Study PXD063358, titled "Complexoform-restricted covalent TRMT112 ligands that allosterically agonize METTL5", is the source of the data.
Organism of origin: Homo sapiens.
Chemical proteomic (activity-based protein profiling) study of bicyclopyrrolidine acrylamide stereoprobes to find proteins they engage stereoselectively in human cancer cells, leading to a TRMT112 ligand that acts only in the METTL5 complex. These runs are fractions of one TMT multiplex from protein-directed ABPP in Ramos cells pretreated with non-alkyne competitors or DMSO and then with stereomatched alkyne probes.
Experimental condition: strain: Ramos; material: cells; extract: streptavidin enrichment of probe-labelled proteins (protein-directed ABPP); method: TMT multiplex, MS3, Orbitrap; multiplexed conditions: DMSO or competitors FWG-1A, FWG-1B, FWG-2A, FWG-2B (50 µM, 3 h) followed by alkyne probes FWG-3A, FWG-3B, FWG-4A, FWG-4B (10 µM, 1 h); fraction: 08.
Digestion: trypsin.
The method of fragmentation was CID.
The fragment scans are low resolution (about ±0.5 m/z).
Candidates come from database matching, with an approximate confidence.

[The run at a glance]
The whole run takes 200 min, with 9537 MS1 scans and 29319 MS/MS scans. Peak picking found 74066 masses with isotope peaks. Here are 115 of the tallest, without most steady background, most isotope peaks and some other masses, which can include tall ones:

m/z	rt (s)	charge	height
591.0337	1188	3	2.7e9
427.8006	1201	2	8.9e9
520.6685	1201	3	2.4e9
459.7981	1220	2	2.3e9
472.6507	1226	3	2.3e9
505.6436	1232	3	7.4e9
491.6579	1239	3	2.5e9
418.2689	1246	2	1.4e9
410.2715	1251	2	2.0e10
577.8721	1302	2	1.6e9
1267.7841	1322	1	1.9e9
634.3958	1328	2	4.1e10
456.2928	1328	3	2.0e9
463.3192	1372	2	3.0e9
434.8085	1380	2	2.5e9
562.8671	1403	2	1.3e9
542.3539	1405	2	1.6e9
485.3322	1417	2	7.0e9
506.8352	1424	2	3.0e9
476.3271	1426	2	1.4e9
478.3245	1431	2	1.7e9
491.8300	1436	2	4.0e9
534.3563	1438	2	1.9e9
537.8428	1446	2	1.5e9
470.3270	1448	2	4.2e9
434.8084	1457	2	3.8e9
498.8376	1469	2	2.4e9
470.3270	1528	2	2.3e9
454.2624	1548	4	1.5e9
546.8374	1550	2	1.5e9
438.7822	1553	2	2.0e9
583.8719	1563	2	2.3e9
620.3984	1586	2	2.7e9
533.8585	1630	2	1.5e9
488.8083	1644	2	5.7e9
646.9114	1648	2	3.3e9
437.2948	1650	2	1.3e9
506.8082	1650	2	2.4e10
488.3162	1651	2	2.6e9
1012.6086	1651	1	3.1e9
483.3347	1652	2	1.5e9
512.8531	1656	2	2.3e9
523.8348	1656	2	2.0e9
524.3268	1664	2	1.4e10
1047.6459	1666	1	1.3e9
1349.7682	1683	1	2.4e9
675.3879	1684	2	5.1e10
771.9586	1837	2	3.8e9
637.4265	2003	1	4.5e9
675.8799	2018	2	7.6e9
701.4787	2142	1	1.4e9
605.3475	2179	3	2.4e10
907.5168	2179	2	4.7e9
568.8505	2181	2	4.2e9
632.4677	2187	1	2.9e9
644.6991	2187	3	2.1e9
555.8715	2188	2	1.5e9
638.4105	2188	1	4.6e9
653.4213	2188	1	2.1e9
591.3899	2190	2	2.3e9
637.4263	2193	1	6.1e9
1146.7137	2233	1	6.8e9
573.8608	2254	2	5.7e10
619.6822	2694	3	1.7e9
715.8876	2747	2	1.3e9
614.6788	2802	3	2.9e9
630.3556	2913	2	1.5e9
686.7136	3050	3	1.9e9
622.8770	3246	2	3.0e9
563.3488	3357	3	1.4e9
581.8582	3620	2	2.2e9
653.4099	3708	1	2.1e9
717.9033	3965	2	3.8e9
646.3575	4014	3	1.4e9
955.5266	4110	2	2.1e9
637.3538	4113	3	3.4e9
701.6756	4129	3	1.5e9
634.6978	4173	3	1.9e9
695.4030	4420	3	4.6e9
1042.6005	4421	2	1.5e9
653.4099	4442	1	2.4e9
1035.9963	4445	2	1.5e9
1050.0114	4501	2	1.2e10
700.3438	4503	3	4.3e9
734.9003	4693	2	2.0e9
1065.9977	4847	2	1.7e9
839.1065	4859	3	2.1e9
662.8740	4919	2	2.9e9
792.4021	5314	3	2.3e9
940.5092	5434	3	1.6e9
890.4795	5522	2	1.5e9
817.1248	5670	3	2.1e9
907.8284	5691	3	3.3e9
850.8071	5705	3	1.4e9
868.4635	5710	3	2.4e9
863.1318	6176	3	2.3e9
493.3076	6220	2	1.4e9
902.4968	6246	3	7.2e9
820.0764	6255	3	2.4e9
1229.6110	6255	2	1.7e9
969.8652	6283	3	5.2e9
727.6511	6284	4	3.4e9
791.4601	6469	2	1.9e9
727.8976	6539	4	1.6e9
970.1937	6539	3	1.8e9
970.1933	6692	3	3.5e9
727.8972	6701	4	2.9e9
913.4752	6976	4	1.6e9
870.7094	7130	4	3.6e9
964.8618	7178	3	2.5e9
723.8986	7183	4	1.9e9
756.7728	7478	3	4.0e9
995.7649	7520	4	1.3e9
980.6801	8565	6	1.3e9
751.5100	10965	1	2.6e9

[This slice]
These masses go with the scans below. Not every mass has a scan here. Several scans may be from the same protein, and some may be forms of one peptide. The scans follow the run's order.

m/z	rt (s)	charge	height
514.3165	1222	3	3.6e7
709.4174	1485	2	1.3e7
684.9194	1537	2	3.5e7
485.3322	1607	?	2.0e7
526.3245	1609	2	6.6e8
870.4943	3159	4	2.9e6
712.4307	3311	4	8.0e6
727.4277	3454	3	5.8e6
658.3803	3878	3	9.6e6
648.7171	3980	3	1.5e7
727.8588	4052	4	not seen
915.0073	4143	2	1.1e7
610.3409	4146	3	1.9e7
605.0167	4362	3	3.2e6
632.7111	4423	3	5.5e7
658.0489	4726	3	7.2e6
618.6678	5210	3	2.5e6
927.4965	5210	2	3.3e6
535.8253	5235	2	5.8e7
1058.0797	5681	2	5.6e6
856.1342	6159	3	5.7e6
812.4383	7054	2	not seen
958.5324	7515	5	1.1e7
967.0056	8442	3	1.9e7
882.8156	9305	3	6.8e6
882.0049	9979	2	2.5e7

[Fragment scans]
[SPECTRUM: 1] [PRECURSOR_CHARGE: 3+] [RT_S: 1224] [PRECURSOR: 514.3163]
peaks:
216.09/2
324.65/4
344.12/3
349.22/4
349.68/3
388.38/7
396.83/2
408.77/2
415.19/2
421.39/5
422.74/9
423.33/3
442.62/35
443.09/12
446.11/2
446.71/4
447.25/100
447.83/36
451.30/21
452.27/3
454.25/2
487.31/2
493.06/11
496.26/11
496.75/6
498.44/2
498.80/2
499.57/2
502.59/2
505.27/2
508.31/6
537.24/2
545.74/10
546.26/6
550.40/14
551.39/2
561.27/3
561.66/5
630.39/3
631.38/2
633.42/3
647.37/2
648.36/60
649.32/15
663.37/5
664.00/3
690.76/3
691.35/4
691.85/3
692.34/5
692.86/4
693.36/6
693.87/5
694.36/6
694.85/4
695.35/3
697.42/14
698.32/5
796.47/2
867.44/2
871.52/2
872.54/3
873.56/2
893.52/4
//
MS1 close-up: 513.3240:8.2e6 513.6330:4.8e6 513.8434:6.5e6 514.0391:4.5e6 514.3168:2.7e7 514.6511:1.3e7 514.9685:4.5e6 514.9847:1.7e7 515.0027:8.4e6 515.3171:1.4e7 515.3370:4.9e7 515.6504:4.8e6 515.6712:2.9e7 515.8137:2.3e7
Annotated peaks:
ion	m/z
y5++	447.25
b3	648.36
y6+++	442.62
y1	451.30
b3 isotope	649.32
y3	697.42
y2	550.40
b6++	496.26
b7++	545.74
b5++	422.74
y3 isotope	698.32
y6++	663.37
y5	893.52
b3-H2O	630.39
y1 isotope	452.27
y2 isotope	551.39
b2	216.09
y4	796.47
Best candidate: SQK(tmtpro)PVM(ox)VK(tmtpro)
Match confidence: 99%

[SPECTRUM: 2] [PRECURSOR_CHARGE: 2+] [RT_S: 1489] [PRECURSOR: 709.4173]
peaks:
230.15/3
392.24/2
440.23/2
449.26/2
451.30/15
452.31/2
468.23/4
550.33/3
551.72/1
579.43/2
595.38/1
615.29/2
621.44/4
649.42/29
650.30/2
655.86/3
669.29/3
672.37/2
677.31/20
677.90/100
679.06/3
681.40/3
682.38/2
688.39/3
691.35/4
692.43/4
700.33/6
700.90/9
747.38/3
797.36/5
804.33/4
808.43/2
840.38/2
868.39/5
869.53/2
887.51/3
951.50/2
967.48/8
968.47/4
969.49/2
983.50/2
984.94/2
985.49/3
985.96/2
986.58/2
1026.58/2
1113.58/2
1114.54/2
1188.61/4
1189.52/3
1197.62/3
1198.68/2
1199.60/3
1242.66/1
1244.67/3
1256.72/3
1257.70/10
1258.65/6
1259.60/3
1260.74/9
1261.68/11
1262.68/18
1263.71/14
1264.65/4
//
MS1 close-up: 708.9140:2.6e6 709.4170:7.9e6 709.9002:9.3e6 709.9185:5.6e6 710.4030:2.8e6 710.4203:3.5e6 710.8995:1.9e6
Annotated peaks:
ion	m/z
y1	451.30
b7	967.48
b5	797.36
b6	868.39
y3	621.44
b7 isotope	968.47
y2	550.33
b4	669.29
y6-H2O	951.50
b1	392.24
b6 isotope	869.53
y1 isotope	452.31
b2	449.26
Best candidate: (tmtpro)-SGGYQAVK(tmtpro)
Match confidence: 90%

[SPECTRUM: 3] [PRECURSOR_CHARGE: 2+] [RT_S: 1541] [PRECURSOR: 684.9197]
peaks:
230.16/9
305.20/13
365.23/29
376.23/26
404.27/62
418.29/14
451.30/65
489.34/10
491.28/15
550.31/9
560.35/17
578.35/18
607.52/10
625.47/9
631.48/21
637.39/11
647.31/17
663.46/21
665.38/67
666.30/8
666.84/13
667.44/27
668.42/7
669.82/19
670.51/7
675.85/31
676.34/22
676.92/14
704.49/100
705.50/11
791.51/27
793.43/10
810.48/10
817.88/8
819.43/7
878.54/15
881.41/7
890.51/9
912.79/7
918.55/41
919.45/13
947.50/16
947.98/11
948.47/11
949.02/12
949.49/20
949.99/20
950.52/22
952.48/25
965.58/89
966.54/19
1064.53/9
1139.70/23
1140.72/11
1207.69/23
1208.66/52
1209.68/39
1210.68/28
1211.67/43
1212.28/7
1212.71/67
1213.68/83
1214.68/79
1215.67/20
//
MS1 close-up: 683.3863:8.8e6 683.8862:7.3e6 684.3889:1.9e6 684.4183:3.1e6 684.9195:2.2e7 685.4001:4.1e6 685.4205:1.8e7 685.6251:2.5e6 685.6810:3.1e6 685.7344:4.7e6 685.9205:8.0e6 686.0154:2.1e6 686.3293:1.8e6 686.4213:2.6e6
Annotated peaks:
ion	m/z
y4	704.49
y7	965.58
b4	665.38
y1	451.30
b1	404.27
b7	918.55
p-H2O++	675.85
y5	791.51
a1	376.23
y7 isotope	966.54
b3	578.35
b3-H2O	560.35
b4-H2O	647.31
b2	491.28
y6	878.54
b7 isotope	919.45
y4 isotope	705.50
a4	637.39
y3	607.52
a7	890.51
y2 or a3	550.31
b4 isotope	666.30
b6	819.43
Best candidate: (tmtpro)-VSSSPGVK(tmtpro)
Match confidence: 99%

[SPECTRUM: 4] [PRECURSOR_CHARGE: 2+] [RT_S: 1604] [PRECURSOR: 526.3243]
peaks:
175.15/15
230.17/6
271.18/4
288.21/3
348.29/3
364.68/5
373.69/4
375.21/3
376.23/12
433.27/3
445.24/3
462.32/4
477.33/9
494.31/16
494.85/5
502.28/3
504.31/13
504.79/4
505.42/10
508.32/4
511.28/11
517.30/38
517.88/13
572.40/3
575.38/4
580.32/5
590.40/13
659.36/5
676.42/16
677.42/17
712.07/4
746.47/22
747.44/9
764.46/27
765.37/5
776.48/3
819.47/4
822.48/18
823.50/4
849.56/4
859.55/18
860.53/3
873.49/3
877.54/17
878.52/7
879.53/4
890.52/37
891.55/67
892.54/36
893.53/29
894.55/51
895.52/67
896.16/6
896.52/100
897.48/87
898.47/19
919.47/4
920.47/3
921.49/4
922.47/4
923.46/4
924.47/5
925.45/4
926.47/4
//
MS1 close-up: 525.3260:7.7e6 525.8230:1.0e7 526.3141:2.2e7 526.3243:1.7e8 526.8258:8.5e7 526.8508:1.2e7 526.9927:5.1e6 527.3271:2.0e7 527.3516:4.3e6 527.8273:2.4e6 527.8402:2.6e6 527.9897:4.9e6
Annotated peaks:
ion	m/z
p-H2O++	517.30
b5	764.46
b5-H2O	746.47
b6-H2O	859.55
b4	677.42
b6	877.54
y6	676.42
y1	175.15
b3	590.40
b1	376.23
b5-H2O isotope	747.44
b2	477.33
b6 isotope	878.52
b5 isotope	765.37
a6	849.56
y2-NH3	271.18
y4	462.32
y5	575.38
a1	348.29
b3-H2O	572.40
b6-H2O isotope	860.53
y3	375.21
y2	288.21
y4-NH3	445.24
Best candidate: (tmtpro)-ATLSSIR
Match confidence: 99%

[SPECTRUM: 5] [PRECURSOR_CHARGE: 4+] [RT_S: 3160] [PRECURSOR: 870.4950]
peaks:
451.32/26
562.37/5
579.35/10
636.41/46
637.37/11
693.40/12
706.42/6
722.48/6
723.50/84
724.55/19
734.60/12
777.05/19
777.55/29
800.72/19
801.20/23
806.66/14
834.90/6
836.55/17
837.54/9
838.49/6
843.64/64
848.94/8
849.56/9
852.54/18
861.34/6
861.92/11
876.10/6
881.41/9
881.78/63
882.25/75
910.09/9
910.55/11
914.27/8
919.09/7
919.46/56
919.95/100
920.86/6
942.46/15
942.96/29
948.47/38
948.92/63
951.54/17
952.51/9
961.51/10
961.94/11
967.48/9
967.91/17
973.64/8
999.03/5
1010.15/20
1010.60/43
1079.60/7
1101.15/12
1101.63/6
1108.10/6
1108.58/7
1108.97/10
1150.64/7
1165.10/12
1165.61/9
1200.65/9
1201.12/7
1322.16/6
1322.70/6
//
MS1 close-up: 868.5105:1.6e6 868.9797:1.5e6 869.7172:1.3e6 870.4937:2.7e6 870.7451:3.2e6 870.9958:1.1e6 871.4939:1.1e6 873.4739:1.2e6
Annotated peaks:
ion	m/z
b8++ or b17+++	919.95
y4	723.50
b16+++	882.25
b15+++	843.64
y3	636.41
b20+++	1010.60
b9++ or b18+++	948.47
y1	451.32
y4 isotope	724.55
y5	836.55
y6	951.54
y15++	942.46
b4++	693.40
b12+++	734.60
b12++	1101.15
b13++	1165.10
y3 isotope	637.37
y2	579.35
y5 isotope	837.54
b14++	1200.65
y6 isotope	952.51
y8	1150.64
y7	1079.60
b16++	1322.16
y4-NH3	706.42
y2-NH3	562.37
Best candidate: (tmtpro)-K(tmtpro)SEK(tmtpro)PLENGTGFQAQDISGQK(tmtpro)
Match confidence: 99%

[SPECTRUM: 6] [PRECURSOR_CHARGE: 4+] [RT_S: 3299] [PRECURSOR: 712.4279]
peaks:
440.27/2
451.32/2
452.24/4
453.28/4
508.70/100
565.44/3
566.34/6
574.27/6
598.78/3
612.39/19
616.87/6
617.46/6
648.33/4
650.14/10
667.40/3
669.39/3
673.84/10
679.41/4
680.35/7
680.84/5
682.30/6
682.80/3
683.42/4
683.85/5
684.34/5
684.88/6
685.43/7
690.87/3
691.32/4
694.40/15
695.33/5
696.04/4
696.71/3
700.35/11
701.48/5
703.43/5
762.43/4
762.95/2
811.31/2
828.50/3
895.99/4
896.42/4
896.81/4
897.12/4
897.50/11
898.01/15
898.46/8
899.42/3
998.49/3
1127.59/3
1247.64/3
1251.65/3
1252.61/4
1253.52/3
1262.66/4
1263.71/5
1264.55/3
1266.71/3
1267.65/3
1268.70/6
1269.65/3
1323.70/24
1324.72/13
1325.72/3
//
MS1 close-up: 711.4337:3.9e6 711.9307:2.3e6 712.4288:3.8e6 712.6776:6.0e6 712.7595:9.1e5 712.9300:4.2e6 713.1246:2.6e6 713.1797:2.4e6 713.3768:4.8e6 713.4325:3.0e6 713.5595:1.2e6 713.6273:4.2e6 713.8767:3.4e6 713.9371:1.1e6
Annotated peaks:
ion	m/z
b6+++	508.70
y12	1323.70
y12 isotope	1324.72
y6	700.35
b11+++	673.84
b10+++	650.14
y6 isotope	701.48
y9	998.49
y7	828.50
y10	1127.59
Best candidate: (tmtpro)-AAK(tmtpro)PK(tmtpro)DPVEVAQPSEVLR
Match confidence: 90%

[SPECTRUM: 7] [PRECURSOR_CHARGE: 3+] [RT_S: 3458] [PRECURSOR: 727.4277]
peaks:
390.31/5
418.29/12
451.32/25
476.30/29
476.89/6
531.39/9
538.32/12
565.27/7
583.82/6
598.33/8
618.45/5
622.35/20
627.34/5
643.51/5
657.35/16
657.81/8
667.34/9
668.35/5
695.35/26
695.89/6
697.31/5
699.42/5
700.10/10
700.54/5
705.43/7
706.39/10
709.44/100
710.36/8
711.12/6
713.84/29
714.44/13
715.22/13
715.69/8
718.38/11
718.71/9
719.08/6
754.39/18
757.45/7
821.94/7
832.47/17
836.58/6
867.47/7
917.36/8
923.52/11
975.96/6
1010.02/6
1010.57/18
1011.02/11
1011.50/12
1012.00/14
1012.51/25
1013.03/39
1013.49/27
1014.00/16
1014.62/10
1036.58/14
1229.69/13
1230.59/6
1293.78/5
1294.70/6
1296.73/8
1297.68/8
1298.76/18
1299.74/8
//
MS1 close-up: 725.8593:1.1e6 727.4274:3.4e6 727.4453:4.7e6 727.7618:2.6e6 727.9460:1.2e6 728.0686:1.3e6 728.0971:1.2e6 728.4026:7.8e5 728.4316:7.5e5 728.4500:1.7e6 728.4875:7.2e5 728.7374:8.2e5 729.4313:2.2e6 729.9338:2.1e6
Annotated peaks:
ion	m/z
a1	709.44
b3++	476.30
y1	451.32
y4	754.39
b7++	657.35
y9	1229.69
y2	538.32
a3	923.52
y3	667.34
b7-NH3 isotope	1297.68
b7-NH3	1296.73
y5	867.47
b9++	757.45
b10++	821.94
y9 isotope	1230.59
b6++	583.82
b2	836.58
y3 isotope	668.35
Best candidate: (tmtpro)-K(tmtpro)VDTGGFLSESK(tmtpro)
Match confidence: 99%

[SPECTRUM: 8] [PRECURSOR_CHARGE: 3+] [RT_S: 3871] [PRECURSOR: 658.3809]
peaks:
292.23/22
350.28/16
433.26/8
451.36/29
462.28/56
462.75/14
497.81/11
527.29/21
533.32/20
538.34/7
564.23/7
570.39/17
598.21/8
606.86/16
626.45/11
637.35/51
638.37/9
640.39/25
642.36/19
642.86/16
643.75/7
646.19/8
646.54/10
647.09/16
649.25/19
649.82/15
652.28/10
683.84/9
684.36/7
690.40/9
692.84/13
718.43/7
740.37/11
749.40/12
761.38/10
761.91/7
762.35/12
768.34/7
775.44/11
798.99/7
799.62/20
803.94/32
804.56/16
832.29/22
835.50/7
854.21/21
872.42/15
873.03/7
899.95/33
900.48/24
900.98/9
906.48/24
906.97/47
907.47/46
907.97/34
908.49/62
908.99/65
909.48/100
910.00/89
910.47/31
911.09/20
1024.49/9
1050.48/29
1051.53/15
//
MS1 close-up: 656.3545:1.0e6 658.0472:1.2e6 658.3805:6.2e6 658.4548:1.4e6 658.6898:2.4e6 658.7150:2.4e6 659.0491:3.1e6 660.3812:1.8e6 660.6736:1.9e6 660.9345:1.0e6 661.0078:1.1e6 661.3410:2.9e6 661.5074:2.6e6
Annotated peaks:
ion	m/z
y8	908.49
b3++	462.28
b12++	899.95
y10	1050.48
b3-NH3	906.48
b5++ or y12+++	533.32
b7++	642.36
b6++	606.86
y10 isotope	1051.53
b8++	692.84
b9++	749.40
b4++	497.81
y7	761.38
y6	690.40
b10++	798.99
Best candidate: (tmtpro)-AK(tmtpro)DAAFATLVSDR
Match confidence: 99%

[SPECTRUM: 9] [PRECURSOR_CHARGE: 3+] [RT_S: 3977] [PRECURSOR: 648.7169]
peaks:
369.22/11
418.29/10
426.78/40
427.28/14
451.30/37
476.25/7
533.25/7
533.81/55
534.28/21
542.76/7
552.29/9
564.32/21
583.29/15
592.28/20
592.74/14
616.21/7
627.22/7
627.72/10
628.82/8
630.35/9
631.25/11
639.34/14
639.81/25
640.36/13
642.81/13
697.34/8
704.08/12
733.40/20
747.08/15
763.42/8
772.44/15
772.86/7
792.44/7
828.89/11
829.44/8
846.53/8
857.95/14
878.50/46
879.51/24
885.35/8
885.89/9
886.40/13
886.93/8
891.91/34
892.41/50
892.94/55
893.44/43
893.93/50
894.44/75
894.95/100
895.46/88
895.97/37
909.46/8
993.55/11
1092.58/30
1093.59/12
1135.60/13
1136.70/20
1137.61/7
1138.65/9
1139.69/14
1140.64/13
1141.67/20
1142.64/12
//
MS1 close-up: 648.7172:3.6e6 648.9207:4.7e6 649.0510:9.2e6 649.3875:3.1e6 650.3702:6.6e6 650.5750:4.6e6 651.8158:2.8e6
Annotated peaks:
ion	m/z
b4++	533.81
y7	878.50
b2++	426.78
y9	1092.58
y7 isotope	879.51
b8++	772.44
b5++	583.29
p-H2O+++	642.81
y9 isotope	1093.59
b9++	828.89
y8	993.55
b1++	369.22
b10++	885.89
b8-H2O++	763.42
y5	616.21
b3++	476.25
Best candidate: (tmtpro)-K(tmtpro)DVDVYSQILR
Match confidence: 99%

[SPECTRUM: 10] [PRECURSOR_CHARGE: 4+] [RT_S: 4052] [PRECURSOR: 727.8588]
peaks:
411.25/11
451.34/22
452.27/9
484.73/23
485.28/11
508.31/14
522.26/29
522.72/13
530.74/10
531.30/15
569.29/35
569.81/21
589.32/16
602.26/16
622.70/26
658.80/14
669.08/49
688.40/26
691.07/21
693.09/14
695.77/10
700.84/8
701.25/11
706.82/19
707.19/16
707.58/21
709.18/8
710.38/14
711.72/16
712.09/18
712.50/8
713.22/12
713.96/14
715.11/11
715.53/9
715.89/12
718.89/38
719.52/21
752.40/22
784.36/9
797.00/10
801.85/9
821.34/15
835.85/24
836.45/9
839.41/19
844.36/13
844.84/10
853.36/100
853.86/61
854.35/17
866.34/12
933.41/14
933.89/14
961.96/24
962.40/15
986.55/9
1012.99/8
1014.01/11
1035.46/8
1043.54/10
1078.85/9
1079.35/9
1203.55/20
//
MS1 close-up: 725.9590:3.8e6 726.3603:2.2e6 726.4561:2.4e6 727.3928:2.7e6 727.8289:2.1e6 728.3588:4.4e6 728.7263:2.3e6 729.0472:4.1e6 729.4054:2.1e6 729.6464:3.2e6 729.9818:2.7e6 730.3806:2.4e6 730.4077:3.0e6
Annotated peaks:
ion	m/z
y13++	853.36
y13+++	569.29
y15++	961.96
y1	451.34
b4	752.40
b8	1203.55
b5	839.41
b3	589.32
y14++	933.41
y2	508.31
y10++	658.80
y4	710.38
b7	1043.54
b11++	797.00
b6	986.55
y1 isotope	452.27
b10++	715.53
y16++	1035.46
Best candidate: (tmtpro)-GNLYSFGC(cam)PEYGQLGHNSDGK(tmtpro)
Match confidence: 99%

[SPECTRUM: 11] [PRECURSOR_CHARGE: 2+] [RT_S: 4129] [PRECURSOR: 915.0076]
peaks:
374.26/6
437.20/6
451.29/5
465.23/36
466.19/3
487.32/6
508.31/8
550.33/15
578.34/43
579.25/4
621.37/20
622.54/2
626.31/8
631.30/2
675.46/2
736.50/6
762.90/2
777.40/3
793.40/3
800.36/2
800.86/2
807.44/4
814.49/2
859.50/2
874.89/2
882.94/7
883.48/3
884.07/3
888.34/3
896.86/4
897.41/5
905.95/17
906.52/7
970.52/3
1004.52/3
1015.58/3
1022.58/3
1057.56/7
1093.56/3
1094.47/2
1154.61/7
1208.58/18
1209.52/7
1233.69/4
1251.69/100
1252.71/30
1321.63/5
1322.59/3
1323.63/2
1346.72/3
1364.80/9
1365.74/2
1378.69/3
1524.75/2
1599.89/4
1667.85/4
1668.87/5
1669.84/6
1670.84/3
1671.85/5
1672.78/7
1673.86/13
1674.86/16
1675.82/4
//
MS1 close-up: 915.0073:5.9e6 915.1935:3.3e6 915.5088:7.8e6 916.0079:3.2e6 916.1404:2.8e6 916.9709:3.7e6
Annotated peaks:
ion	m/z
y9	1251.69
b2	578.34
b1	465.23
y9 isotope	1252.71
y3	621.37
b8	1208.58
p-H2O++	905.95
a2	550.33
y10	1364.80
y2	508.31
y9++	626.31
b8 isotope	1209.52
y7	1057.56
y8	1154.61
a1	437.20
y4	736.50
b9	1321.63
y1	451.29
y9-H2O	1233.69
b2 isotope	579.25
y5	807.44
b7	1093.56
b6	1022.58
b1 isotope	466.19
y6	970.52
y10-H2O	1346.72
b9 isotope	1322.59
b10	1378.69
b6-H2O	1004.52
b5	859.50
y10 isotope	1365.74
b7 isotope	1094.47
b3	675.46
y3 isotope	622.54
Best candidate: (tmtpro)-C(cam)IPPSYADLGK(tmtpro)
Match confidence: 99%

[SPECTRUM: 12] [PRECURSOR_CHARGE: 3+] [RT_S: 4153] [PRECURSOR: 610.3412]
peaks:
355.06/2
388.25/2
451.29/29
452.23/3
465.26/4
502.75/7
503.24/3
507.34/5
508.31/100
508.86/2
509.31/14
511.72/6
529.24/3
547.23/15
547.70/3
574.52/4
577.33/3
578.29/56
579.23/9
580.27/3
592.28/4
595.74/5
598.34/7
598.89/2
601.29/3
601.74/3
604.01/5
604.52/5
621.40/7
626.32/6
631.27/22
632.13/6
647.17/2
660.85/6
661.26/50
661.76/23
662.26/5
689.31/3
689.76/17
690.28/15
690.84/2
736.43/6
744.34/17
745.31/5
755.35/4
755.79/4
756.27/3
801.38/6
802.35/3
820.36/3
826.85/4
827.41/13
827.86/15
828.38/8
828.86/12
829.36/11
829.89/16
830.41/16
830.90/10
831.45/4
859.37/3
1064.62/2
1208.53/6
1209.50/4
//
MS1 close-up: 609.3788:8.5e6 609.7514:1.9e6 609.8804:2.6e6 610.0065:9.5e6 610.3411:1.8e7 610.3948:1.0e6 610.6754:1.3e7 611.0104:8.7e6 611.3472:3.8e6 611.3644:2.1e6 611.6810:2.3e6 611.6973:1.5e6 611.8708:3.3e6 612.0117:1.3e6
The same neutral mass as scan 11, at another charge and at about the same time. Shared peaks include scan 11's b2, b5, b8, y1, y2, y3, y4 and y9++.
Annotated peaks:
ion	m/z
y2	508.31
b2	578.29
b9++	661.26
y1	451.29
a4	744.34
b10++	689.76
b7++	547.23
b2 isotope	579.23
y3	621.40
b6++	511.72
b8	1208.53
y4	736.43
y9++	626.32
b8 isotope	1209.50
b1	465.26
y7++	529.24
b5	859.37
y1 isotope	452.23
Best candidate: (tmtpro)-C(cam)IPPSYADLGK(tmtpro)
Match confidence: 99%

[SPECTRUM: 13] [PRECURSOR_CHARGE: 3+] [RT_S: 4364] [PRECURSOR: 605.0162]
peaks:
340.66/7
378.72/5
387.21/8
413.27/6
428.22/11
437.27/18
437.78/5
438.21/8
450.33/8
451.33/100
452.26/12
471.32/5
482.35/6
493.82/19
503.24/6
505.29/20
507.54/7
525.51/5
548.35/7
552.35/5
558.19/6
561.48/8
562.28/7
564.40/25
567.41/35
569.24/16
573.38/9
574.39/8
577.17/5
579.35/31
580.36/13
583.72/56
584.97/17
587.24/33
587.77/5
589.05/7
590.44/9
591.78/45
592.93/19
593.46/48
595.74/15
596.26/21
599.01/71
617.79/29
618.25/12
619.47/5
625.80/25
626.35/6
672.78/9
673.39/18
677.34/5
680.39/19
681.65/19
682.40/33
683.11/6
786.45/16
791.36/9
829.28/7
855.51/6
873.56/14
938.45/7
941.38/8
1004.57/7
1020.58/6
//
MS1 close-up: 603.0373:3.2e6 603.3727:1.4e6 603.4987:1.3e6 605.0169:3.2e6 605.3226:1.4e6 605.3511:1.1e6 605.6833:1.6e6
Annotated peaks:
ion	m/z
y1	451.33
p-H2O+++	599.01
b8++	567.41
y2	579.35
b9++	617.79
b2	505.29
b7-H2O++	493.82
y3	680.39
b6++	437.27
b4	673.39
b5	786.45
b6	873.56
y2 isotope	580.36
y1 isotope	452.26
b6-H2O++	428.22
y4-H2O	791.36
b7	1004.57
y3++	340.66
b6-H2O	855.51
Best candidate: (tmtpro)-SIPALSMETQK(tmtpro)
Match confidence: 99%

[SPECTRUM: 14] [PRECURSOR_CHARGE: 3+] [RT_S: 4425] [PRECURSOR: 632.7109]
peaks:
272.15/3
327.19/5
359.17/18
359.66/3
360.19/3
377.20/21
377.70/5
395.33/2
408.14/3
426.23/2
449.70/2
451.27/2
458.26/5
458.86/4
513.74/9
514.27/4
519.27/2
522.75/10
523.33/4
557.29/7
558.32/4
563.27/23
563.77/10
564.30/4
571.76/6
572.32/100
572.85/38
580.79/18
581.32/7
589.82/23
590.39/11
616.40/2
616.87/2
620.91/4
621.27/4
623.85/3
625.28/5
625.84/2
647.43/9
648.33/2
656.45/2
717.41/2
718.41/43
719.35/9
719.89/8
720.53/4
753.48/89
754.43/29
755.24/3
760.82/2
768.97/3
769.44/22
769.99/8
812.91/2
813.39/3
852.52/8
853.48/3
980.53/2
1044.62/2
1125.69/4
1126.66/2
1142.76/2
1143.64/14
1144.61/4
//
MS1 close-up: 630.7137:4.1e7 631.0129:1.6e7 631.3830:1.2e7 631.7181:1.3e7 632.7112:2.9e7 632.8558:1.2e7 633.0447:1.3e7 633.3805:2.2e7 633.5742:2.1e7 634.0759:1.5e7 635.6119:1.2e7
Annotated peaks:
ion	m/z
b8++	572.32
y7	753.48
b4	718.41
y7 isotope	754.43
y11++	589.82
b8-H2O++	563.27
b12++	769.44
y7++	377.20
y3	359.17
y11-H2O++	580.79
b8	1143.64
b7++	522.75
b3	647.43
b7-H2O++	513.74
b4 isotope	719.35
y8	852.52
b11++	719.89
y5	557.29
y12++	625.28
y4	458.26
b8 isotope	1144.61
b9++	620.91
y2	272.15
y8 isotope	853.48
b2	519.27
y9	980.53
b7	1044.62
b3 isotope	648.33
y6	656.45
Best candidate: (tmtpro)-TIQAPTQVPVVVSPR
Match confidence: 99%

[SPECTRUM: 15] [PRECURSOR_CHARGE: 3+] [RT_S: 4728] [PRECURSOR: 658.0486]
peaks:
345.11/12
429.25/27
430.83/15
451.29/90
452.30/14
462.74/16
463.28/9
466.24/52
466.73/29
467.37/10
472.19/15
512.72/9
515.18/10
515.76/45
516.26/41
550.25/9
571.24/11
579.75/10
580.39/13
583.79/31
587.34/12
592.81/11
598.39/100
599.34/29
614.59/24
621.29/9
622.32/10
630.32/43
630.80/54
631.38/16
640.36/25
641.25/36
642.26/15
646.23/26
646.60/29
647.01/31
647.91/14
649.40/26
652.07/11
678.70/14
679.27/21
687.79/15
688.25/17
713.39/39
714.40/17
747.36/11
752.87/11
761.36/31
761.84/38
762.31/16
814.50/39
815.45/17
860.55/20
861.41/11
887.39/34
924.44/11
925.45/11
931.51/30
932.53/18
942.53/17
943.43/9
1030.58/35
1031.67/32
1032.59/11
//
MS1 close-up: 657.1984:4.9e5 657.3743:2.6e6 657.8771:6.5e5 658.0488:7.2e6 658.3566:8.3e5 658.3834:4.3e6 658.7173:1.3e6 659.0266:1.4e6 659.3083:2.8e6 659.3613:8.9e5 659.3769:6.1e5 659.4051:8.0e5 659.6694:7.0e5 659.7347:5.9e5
Annotated peaks:
ion	m/z
y2	598.39
y1	451.29
b9++	630.80
b6++	466.24
b7++	515.76
y3	713.39
y4	814.50
b11++	761.84
b7	1030.58
b6	931.51
y2 isotope	599.34
b5	860.55
b6 isotope	932.53
y4 isotope	815.45
y3 isotope	714.40
y5	942.53
b10++	687.79
y1 isotope	452.30
b5 isotope	861.41
y5-H2O	924.44
p-H2O+++	652.07
b4	747.36
b8++	579.75
y5 isotope	943.43
Best candidate: (tmtpro)-LSQNIAVQTDFK(tmtpro)
Match confidence: 99%

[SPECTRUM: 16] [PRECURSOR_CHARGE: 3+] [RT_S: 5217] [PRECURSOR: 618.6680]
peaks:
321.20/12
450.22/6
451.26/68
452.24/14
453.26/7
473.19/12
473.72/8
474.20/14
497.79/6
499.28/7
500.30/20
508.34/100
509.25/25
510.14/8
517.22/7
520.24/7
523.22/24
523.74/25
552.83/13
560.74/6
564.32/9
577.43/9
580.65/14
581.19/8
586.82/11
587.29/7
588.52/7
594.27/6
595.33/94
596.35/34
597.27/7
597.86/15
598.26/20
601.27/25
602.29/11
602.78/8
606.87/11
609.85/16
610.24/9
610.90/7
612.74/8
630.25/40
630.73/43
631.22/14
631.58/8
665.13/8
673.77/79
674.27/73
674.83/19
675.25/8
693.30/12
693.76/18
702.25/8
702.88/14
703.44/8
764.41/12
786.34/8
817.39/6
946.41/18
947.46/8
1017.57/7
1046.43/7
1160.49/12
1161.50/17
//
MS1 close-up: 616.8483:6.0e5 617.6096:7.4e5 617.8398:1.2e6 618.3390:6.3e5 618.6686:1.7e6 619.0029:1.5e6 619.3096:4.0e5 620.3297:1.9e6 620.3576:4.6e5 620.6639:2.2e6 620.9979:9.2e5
Annotated peaks:
ion	m/z
y2	508.34
y3	595.33
b8++	673.77
y1	451.26
b7++	630.73
y3 isotope	596.35
b5++	523.74
y2 isotope	509.25
b4	946.41
b6++	580.65
y1 isotope	452.24
b6	1160.49
b4 isotope	947.46
b9++	702.25
b3	817.39
Best candidate: (tmtpro)-YYWEVDVSGK(tmtpro)
Match confidence: 99%

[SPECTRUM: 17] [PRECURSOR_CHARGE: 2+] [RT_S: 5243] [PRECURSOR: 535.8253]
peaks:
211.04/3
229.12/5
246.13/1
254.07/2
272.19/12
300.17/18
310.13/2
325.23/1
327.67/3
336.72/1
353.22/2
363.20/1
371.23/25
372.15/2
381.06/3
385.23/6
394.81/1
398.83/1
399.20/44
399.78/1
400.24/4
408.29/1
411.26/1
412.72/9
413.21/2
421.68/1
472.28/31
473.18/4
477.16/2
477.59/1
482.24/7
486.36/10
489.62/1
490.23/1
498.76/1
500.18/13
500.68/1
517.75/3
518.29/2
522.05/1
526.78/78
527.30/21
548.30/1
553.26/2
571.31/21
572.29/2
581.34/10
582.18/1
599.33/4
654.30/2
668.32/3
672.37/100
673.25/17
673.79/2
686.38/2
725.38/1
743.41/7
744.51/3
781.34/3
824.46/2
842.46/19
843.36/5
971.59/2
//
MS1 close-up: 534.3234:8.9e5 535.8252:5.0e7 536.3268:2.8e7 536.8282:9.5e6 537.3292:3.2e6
Annotated peaks: nothing assigned
Best candidate: no reliable match

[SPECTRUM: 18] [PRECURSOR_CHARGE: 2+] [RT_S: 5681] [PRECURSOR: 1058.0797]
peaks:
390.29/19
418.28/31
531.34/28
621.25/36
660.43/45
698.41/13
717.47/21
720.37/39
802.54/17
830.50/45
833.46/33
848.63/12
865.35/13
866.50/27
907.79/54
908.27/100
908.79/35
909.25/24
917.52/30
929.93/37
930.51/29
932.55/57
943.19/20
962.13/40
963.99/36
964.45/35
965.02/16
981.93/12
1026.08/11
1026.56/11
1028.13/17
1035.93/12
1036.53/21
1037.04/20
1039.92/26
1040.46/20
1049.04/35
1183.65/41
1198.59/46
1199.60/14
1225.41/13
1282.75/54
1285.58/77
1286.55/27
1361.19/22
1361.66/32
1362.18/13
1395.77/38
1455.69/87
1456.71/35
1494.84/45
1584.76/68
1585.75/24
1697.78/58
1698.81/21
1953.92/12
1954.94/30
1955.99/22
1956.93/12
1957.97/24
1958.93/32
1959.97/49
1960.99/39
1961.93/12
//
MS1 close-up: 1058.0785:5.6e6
Annotated peaks:
ion	m/z
y14	1455.69
y12	1285.58
y15	1584.76
y16	1697.78
y9	932.55
b9	1282.75
y11	1198.59
b3	660.43
b11	1494.84
b5	830.50
b8	1183.65
y7	720.37
b10	1395.77
y6	621.25
y14 isotope	1456.71
p-H2O++	1049.04
y8	833.46
b1	418.28
b6	917.52
b2	531.34
y12 isotope	1286.55
y15 isotope	1585.75
b7-H2O	1036.53
y16 isotope	1698.81
b4	717.47
a1	390.29
a5	802.54
y11 isotope	1199.60
b10++	698.41
a7	1026.56
Best candidate: (tmtpro)-LIEGLSHEVIVSAAC(cam)GR
Match confidence: 99%

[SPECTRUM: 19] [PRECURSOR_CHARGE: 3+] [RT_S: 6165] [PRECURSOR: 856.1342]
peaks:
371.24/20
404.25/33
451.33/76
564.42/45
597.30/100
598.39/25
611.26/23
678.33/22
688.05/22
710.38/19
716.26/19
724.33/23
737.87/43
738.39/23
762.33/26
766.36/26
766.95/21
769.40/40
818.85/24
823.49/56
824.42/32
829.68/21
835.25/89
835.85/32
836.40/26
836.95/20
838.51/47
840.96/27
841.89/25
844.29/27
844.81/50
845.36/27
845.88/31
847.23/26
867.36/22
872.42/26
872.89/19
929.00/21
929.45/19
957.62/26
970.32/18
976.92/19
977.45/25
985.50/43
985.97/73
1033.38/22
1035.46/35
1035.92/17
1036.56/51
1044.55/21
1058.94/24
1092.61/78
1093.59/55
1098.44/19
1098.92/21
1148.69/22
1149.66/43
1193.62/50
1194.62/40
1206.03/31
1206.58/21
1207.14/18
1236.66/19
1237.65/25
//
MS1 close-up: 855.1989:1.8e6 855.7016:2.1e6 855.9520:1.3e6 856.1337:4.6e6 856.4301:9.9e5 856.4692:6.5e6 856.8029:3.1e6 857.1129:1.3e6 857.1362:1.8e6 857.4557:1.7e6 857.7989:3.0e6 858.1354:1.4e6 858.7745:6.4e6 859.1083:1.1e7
Annotated peaks:
ion	m/z
y5	597.30
y10	1092.61
b15++	985.97
y7	823.49
y10 isotope	1093.59
b6	1036.56
y11	1193.62
b7	1149.66
b10++	737.87
y11 isotope	1194.62
y9	1035.46
y7 isotope	824.42
b11++ or y14++	766.36
b13++ or b5-NH3	872.42
y5 isotope	598.39
b17++	1098.92
b14++	929.00
y3	371.24
y6	710.38
b8	1236.66
Best candidate: (tmtpro)-QLTQNFLSHTGPDLIPEVPR
Match confidence: 99%

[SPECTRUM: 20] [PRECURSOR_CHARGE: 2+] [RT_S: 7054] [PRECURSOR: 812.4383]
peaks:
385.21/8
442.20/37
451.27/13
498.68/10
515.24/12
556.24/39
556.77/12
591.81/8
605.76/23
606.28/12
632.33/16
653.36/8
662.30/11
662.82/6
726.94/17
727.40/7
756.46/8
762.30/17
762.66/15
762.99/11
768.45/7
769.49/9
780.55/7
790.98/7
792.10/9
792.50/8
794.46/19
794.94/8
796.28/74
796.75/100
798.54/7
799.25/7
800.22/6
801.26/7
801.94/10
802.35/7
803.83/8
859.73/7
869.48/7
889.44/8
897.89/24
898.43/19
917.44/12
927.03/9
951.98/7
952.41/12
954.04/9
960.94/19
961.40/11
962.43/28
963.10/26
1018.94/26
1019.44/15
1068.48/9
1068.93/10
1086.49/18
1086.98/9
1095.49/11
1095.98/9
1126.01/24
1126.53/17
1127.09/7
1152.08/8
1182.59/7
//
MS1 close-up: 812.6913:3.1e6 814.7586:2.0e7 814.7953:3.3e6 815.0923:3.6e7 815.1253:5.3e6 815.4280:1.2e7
Annotated peaks: nothing assigned
Best candidate: none found

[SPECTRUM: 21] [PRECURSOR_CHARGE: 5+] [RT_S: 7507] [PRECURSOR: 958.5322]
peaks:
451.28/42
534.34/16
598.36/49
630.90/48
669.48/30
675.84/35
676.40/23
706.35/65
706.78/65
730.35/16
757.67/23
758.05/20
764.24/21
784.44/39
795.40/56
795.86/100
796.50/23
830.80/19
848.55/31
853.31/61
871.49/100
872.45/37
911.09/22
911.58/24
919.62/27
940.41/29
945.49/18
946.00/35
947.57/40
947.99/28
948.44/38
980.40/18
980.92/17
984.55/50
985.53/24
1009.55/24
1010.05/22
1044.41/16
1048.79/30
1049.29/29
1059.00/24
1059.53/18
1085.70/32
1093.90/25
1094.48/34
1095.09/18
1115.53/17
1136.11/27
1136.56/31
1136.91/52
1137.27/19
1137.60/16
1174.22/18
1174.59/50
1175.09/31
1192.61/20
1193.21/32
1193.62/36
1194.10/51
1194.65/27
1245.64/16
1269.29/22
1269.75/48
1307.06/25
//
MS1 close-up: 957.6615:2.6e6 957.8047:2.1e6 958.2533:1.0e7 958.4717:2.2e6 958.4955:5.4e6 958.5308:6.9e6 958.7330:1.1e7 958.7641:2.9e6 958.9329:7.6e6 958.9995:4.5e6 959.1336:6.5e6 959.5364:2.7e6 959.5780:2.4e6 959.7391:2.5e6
Annotated peaks:
ion	m/z
y5	871.49
b24+++	1136.91
y17++	1194.10
y6	984.55
y2	598.36
y1	451.28
y4	784.44
y5 isotope	872.45
b7++	675.84
y3	669.48
b29+++	1307.06
b13++	1009.55
y6 isotope	985.53
b12++	945.49
Best candidate: (tmtpro)-QSK(tmtpro)PVTTPEEIAQVATISANGDK(tmtpro)EIGNIISDAM(ox)K(tmtpro)
Match confidence: 99%

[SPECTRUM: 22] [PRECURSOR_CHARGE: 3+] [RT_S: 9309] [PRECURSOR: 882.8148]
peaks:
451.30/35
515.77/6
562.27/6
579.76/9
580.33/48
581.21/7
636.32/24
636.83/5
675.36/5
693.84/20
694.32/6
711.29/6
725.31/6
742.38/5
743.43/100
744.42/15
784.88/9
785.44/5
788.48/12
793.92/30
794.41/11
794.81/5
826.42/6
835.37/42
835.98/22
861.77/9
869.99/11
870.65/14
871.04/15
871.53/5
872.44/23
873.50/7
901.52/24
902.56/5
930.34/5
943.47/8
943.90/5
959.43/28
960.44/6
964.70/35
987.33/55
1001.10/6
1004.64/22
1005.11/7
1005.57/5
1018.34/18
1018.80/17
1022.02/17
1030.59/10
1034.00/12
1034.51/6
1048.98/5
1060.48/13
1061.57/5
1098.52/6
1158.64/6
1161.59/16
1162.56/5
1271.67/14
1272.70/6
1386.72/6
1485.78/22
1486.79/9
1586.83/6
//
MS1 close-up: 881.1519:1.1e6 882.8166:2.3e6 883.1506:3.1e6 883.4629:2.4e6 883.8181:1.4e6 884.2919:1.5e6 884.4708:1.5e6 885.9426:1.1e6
Annotated peaks:
ion	m/z
y3	743.43
y2	580.33
b12-H2O++	835.37
y1	451.30
b11++	793.92
y5	959.43
b8++	636.32
b5	901.52
y4	872.44
b10	1485.78
b9++	693.84
y7	1161.59
y3 isotope	744.42
b8	1271.67
y6	1060.48
b15++	1034.00
b4	788.48
b6	1030.59
b11-H2O++	784.88
b7++	579.76
b10 isotope	1486.79
b14-H2O++	943.47
y2 isotope	581.21
b16++	1098.52
y3-H2O	725.31
b7	1158.64
b11	1586.83
y2-H2O	562.27
b9	1386.72
y5 isotope	960.44
b8 isotope	1272.70
b3	675.36
b5 isotope	902.56
y6 isotope	1061.57
y7 isotope	1162.56
Best candidate: (tmtpro)-IQEIIEQLDVTTSEYEK(tmtpro)
Match confidence: 99%

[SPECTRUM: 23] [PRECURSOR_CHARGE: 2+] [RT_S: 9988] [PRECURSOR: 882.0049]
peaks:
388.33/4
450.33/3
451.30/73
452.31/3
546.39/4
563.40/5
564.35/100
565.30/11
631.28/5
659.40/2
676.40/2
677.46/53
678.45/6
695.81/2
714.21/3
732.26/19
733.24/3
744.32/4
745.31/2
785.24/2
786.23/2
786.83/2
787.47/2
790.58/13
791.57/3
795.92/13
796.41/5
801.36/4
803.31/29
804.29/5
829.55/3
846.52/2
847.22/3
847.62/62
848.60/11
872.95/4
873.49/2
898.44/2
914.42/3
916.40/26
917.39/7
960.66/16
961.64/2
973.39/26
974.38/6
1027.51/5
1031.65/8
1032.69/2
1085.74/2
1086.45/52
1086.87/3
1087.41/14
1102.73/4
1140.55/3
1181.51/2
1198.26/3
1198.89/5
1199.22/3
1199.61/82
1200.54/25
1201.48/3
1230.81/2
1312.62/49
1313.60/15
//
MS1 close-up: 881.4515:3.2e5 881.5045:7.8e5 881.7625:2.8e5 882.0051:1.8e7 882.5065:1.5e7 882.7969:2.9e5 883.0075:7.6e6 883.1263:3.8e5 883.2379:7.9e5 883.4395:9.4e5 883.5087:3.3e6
Annotated peaks:
ion	m/z
y2	564.35
b7	1199.61
y1	451.30
y3	677.46
b6	1086.45
b8	1312.62
b7 isotope	1200.54
b8 isotope	1313.60
y2 isotope	565.30
y3 isotope	678.45
p-H2O++	872.95
a4	801.36
y2-H2O	546.39
y3-H2O	659.40
Best candidate: (tmtpro)-M(ox)M(ox)TERTLLK(tmtpro)
Match confidence: 25%
Alternatives: none of these - 75%

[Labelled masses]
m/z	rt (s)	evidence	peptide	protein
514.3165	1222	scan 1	SQK(tmtpro)PVM(ox)VK(tmtpro)	RPL28
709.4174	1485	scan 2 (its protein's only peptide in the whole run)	(tmtpro)-SGGYQAVK(tmtpro)	SENP2 (rests on one peptide)
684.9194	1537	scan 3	(tmtpro)-VSSSPGVK(tmtpro)	ELF1
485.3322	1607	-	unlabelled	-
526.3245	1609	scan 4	(tmtpro)-ATLSSIR	RPL28
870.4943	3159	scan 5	(tmtpro)-K(tmtpro)SEK(tmtpro)PLENGTGFQAQDISGQK(tmtpro)	RANBP2
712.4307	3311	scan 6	(tmtpro)-AAK(tmtpro)PK(tmtpro)DPVEVAQPSEVLR	ELF1
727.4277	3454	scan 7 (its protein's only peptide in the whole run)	(tmtpro)-K(tmtpro)VDTGGFLSESK(tmtpro)	MYBL2 (rests on one peptide)
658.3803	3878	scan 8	(tmtpro)-AK(tmtpro)DAAFATLVSDR	NUP85
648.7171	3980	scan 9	(tmtpro)-K(tmtpro)DVDVYSQILR	NUP85
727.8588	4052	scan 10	(tmtpro)-GNLYSFGC(cam)PEYGQLGHNSDGK(tmtpro)	RCC2
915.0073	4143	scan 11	(tmtpro)-C(cam)IPPSYADLGK(tmtpro)	VDAC2
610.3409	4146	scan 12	(tmtpro)-C(cam)IPPSYADLGK(tmtpro)	VDAC2
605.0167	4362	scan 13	(tmtpro)-SIPALSMETQK(tmtpro)	CHAMP1
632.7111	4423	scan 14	(tmtpro)-TIQAPTQVPVVVSPR	ELF1
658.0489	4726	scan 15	(tmtpro)-LSQNIAVQTDFK(tmtpro)	RNF214
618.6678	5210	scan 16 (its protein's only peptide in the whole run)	(tmtpro)-YYWEVDVSGK(tmtpro)	TRIM22 (rests on one peptide)
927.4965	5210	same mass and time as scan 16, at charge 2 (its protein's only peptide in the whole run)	(tmtpro)-YYWEVDVSGK(tmtpro)	TRIM22 (rests on one peptide)
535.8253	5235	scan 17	unlabelled	-
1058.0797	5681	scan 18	(tmtpro)-LIEGLSHEVIVSAAC(cam)GR	RCC2
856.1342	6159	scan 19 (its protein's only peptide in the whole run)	(tmtpro)-QLTQNFLSHTGPDLIPEVPR	GRK6 (rests on one peptide)
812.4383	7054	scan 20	unlabelled	-
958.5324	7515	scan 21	(tmtpro)-QSK(tmtpro)PVTTPEEIAQVATISANGDK(tmtpro)EIGNIISDAM(ox)K(tmtpro)	HSPD1
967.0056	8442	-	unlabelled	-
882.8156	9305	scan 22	(tmtpro)-IQEIIEQLDVTTSEYEK(tmtpro)	HSPD1
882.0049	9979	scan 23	(tmtpro)-M(ox)M(ox)TERTLLK(tmtpro) (only a guess)	RNF214, if the peptide is right

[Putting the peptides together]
- Scans 1 and 4: 2 peptides of Large ribosomal subunit protein eL28 (RPL28, P46779). These scans cover residues 88-94 and 120-127 of its 137 residues.
- Scans 3, 6 and 14: 3 peptides of ETS-related transcription factor Elf-1 (ELF1, P32519). These scans cover residues 331-338, 352-369 and 420-434 of its 619 residues.
- Scans 8 and 9: 2 peptides of Nuclear pore complex protein Nup85 (NUP85, Q9BW27). These scans cover residues 59-69 and 493-505 of its 656 residues.
- Scans 10 and 18: 2 peptides of Protein RCC2 (RCC2, Q9P258). These scans cover residues 195-211 and 273-293 of its 522 residues.
- Scans 21 and 22: 2 peptides of 60 kDa heat shock protein, mitochondrial (HSPD1, P10809). These scans cover residues 158-191 and 371-387 of its 573 residues.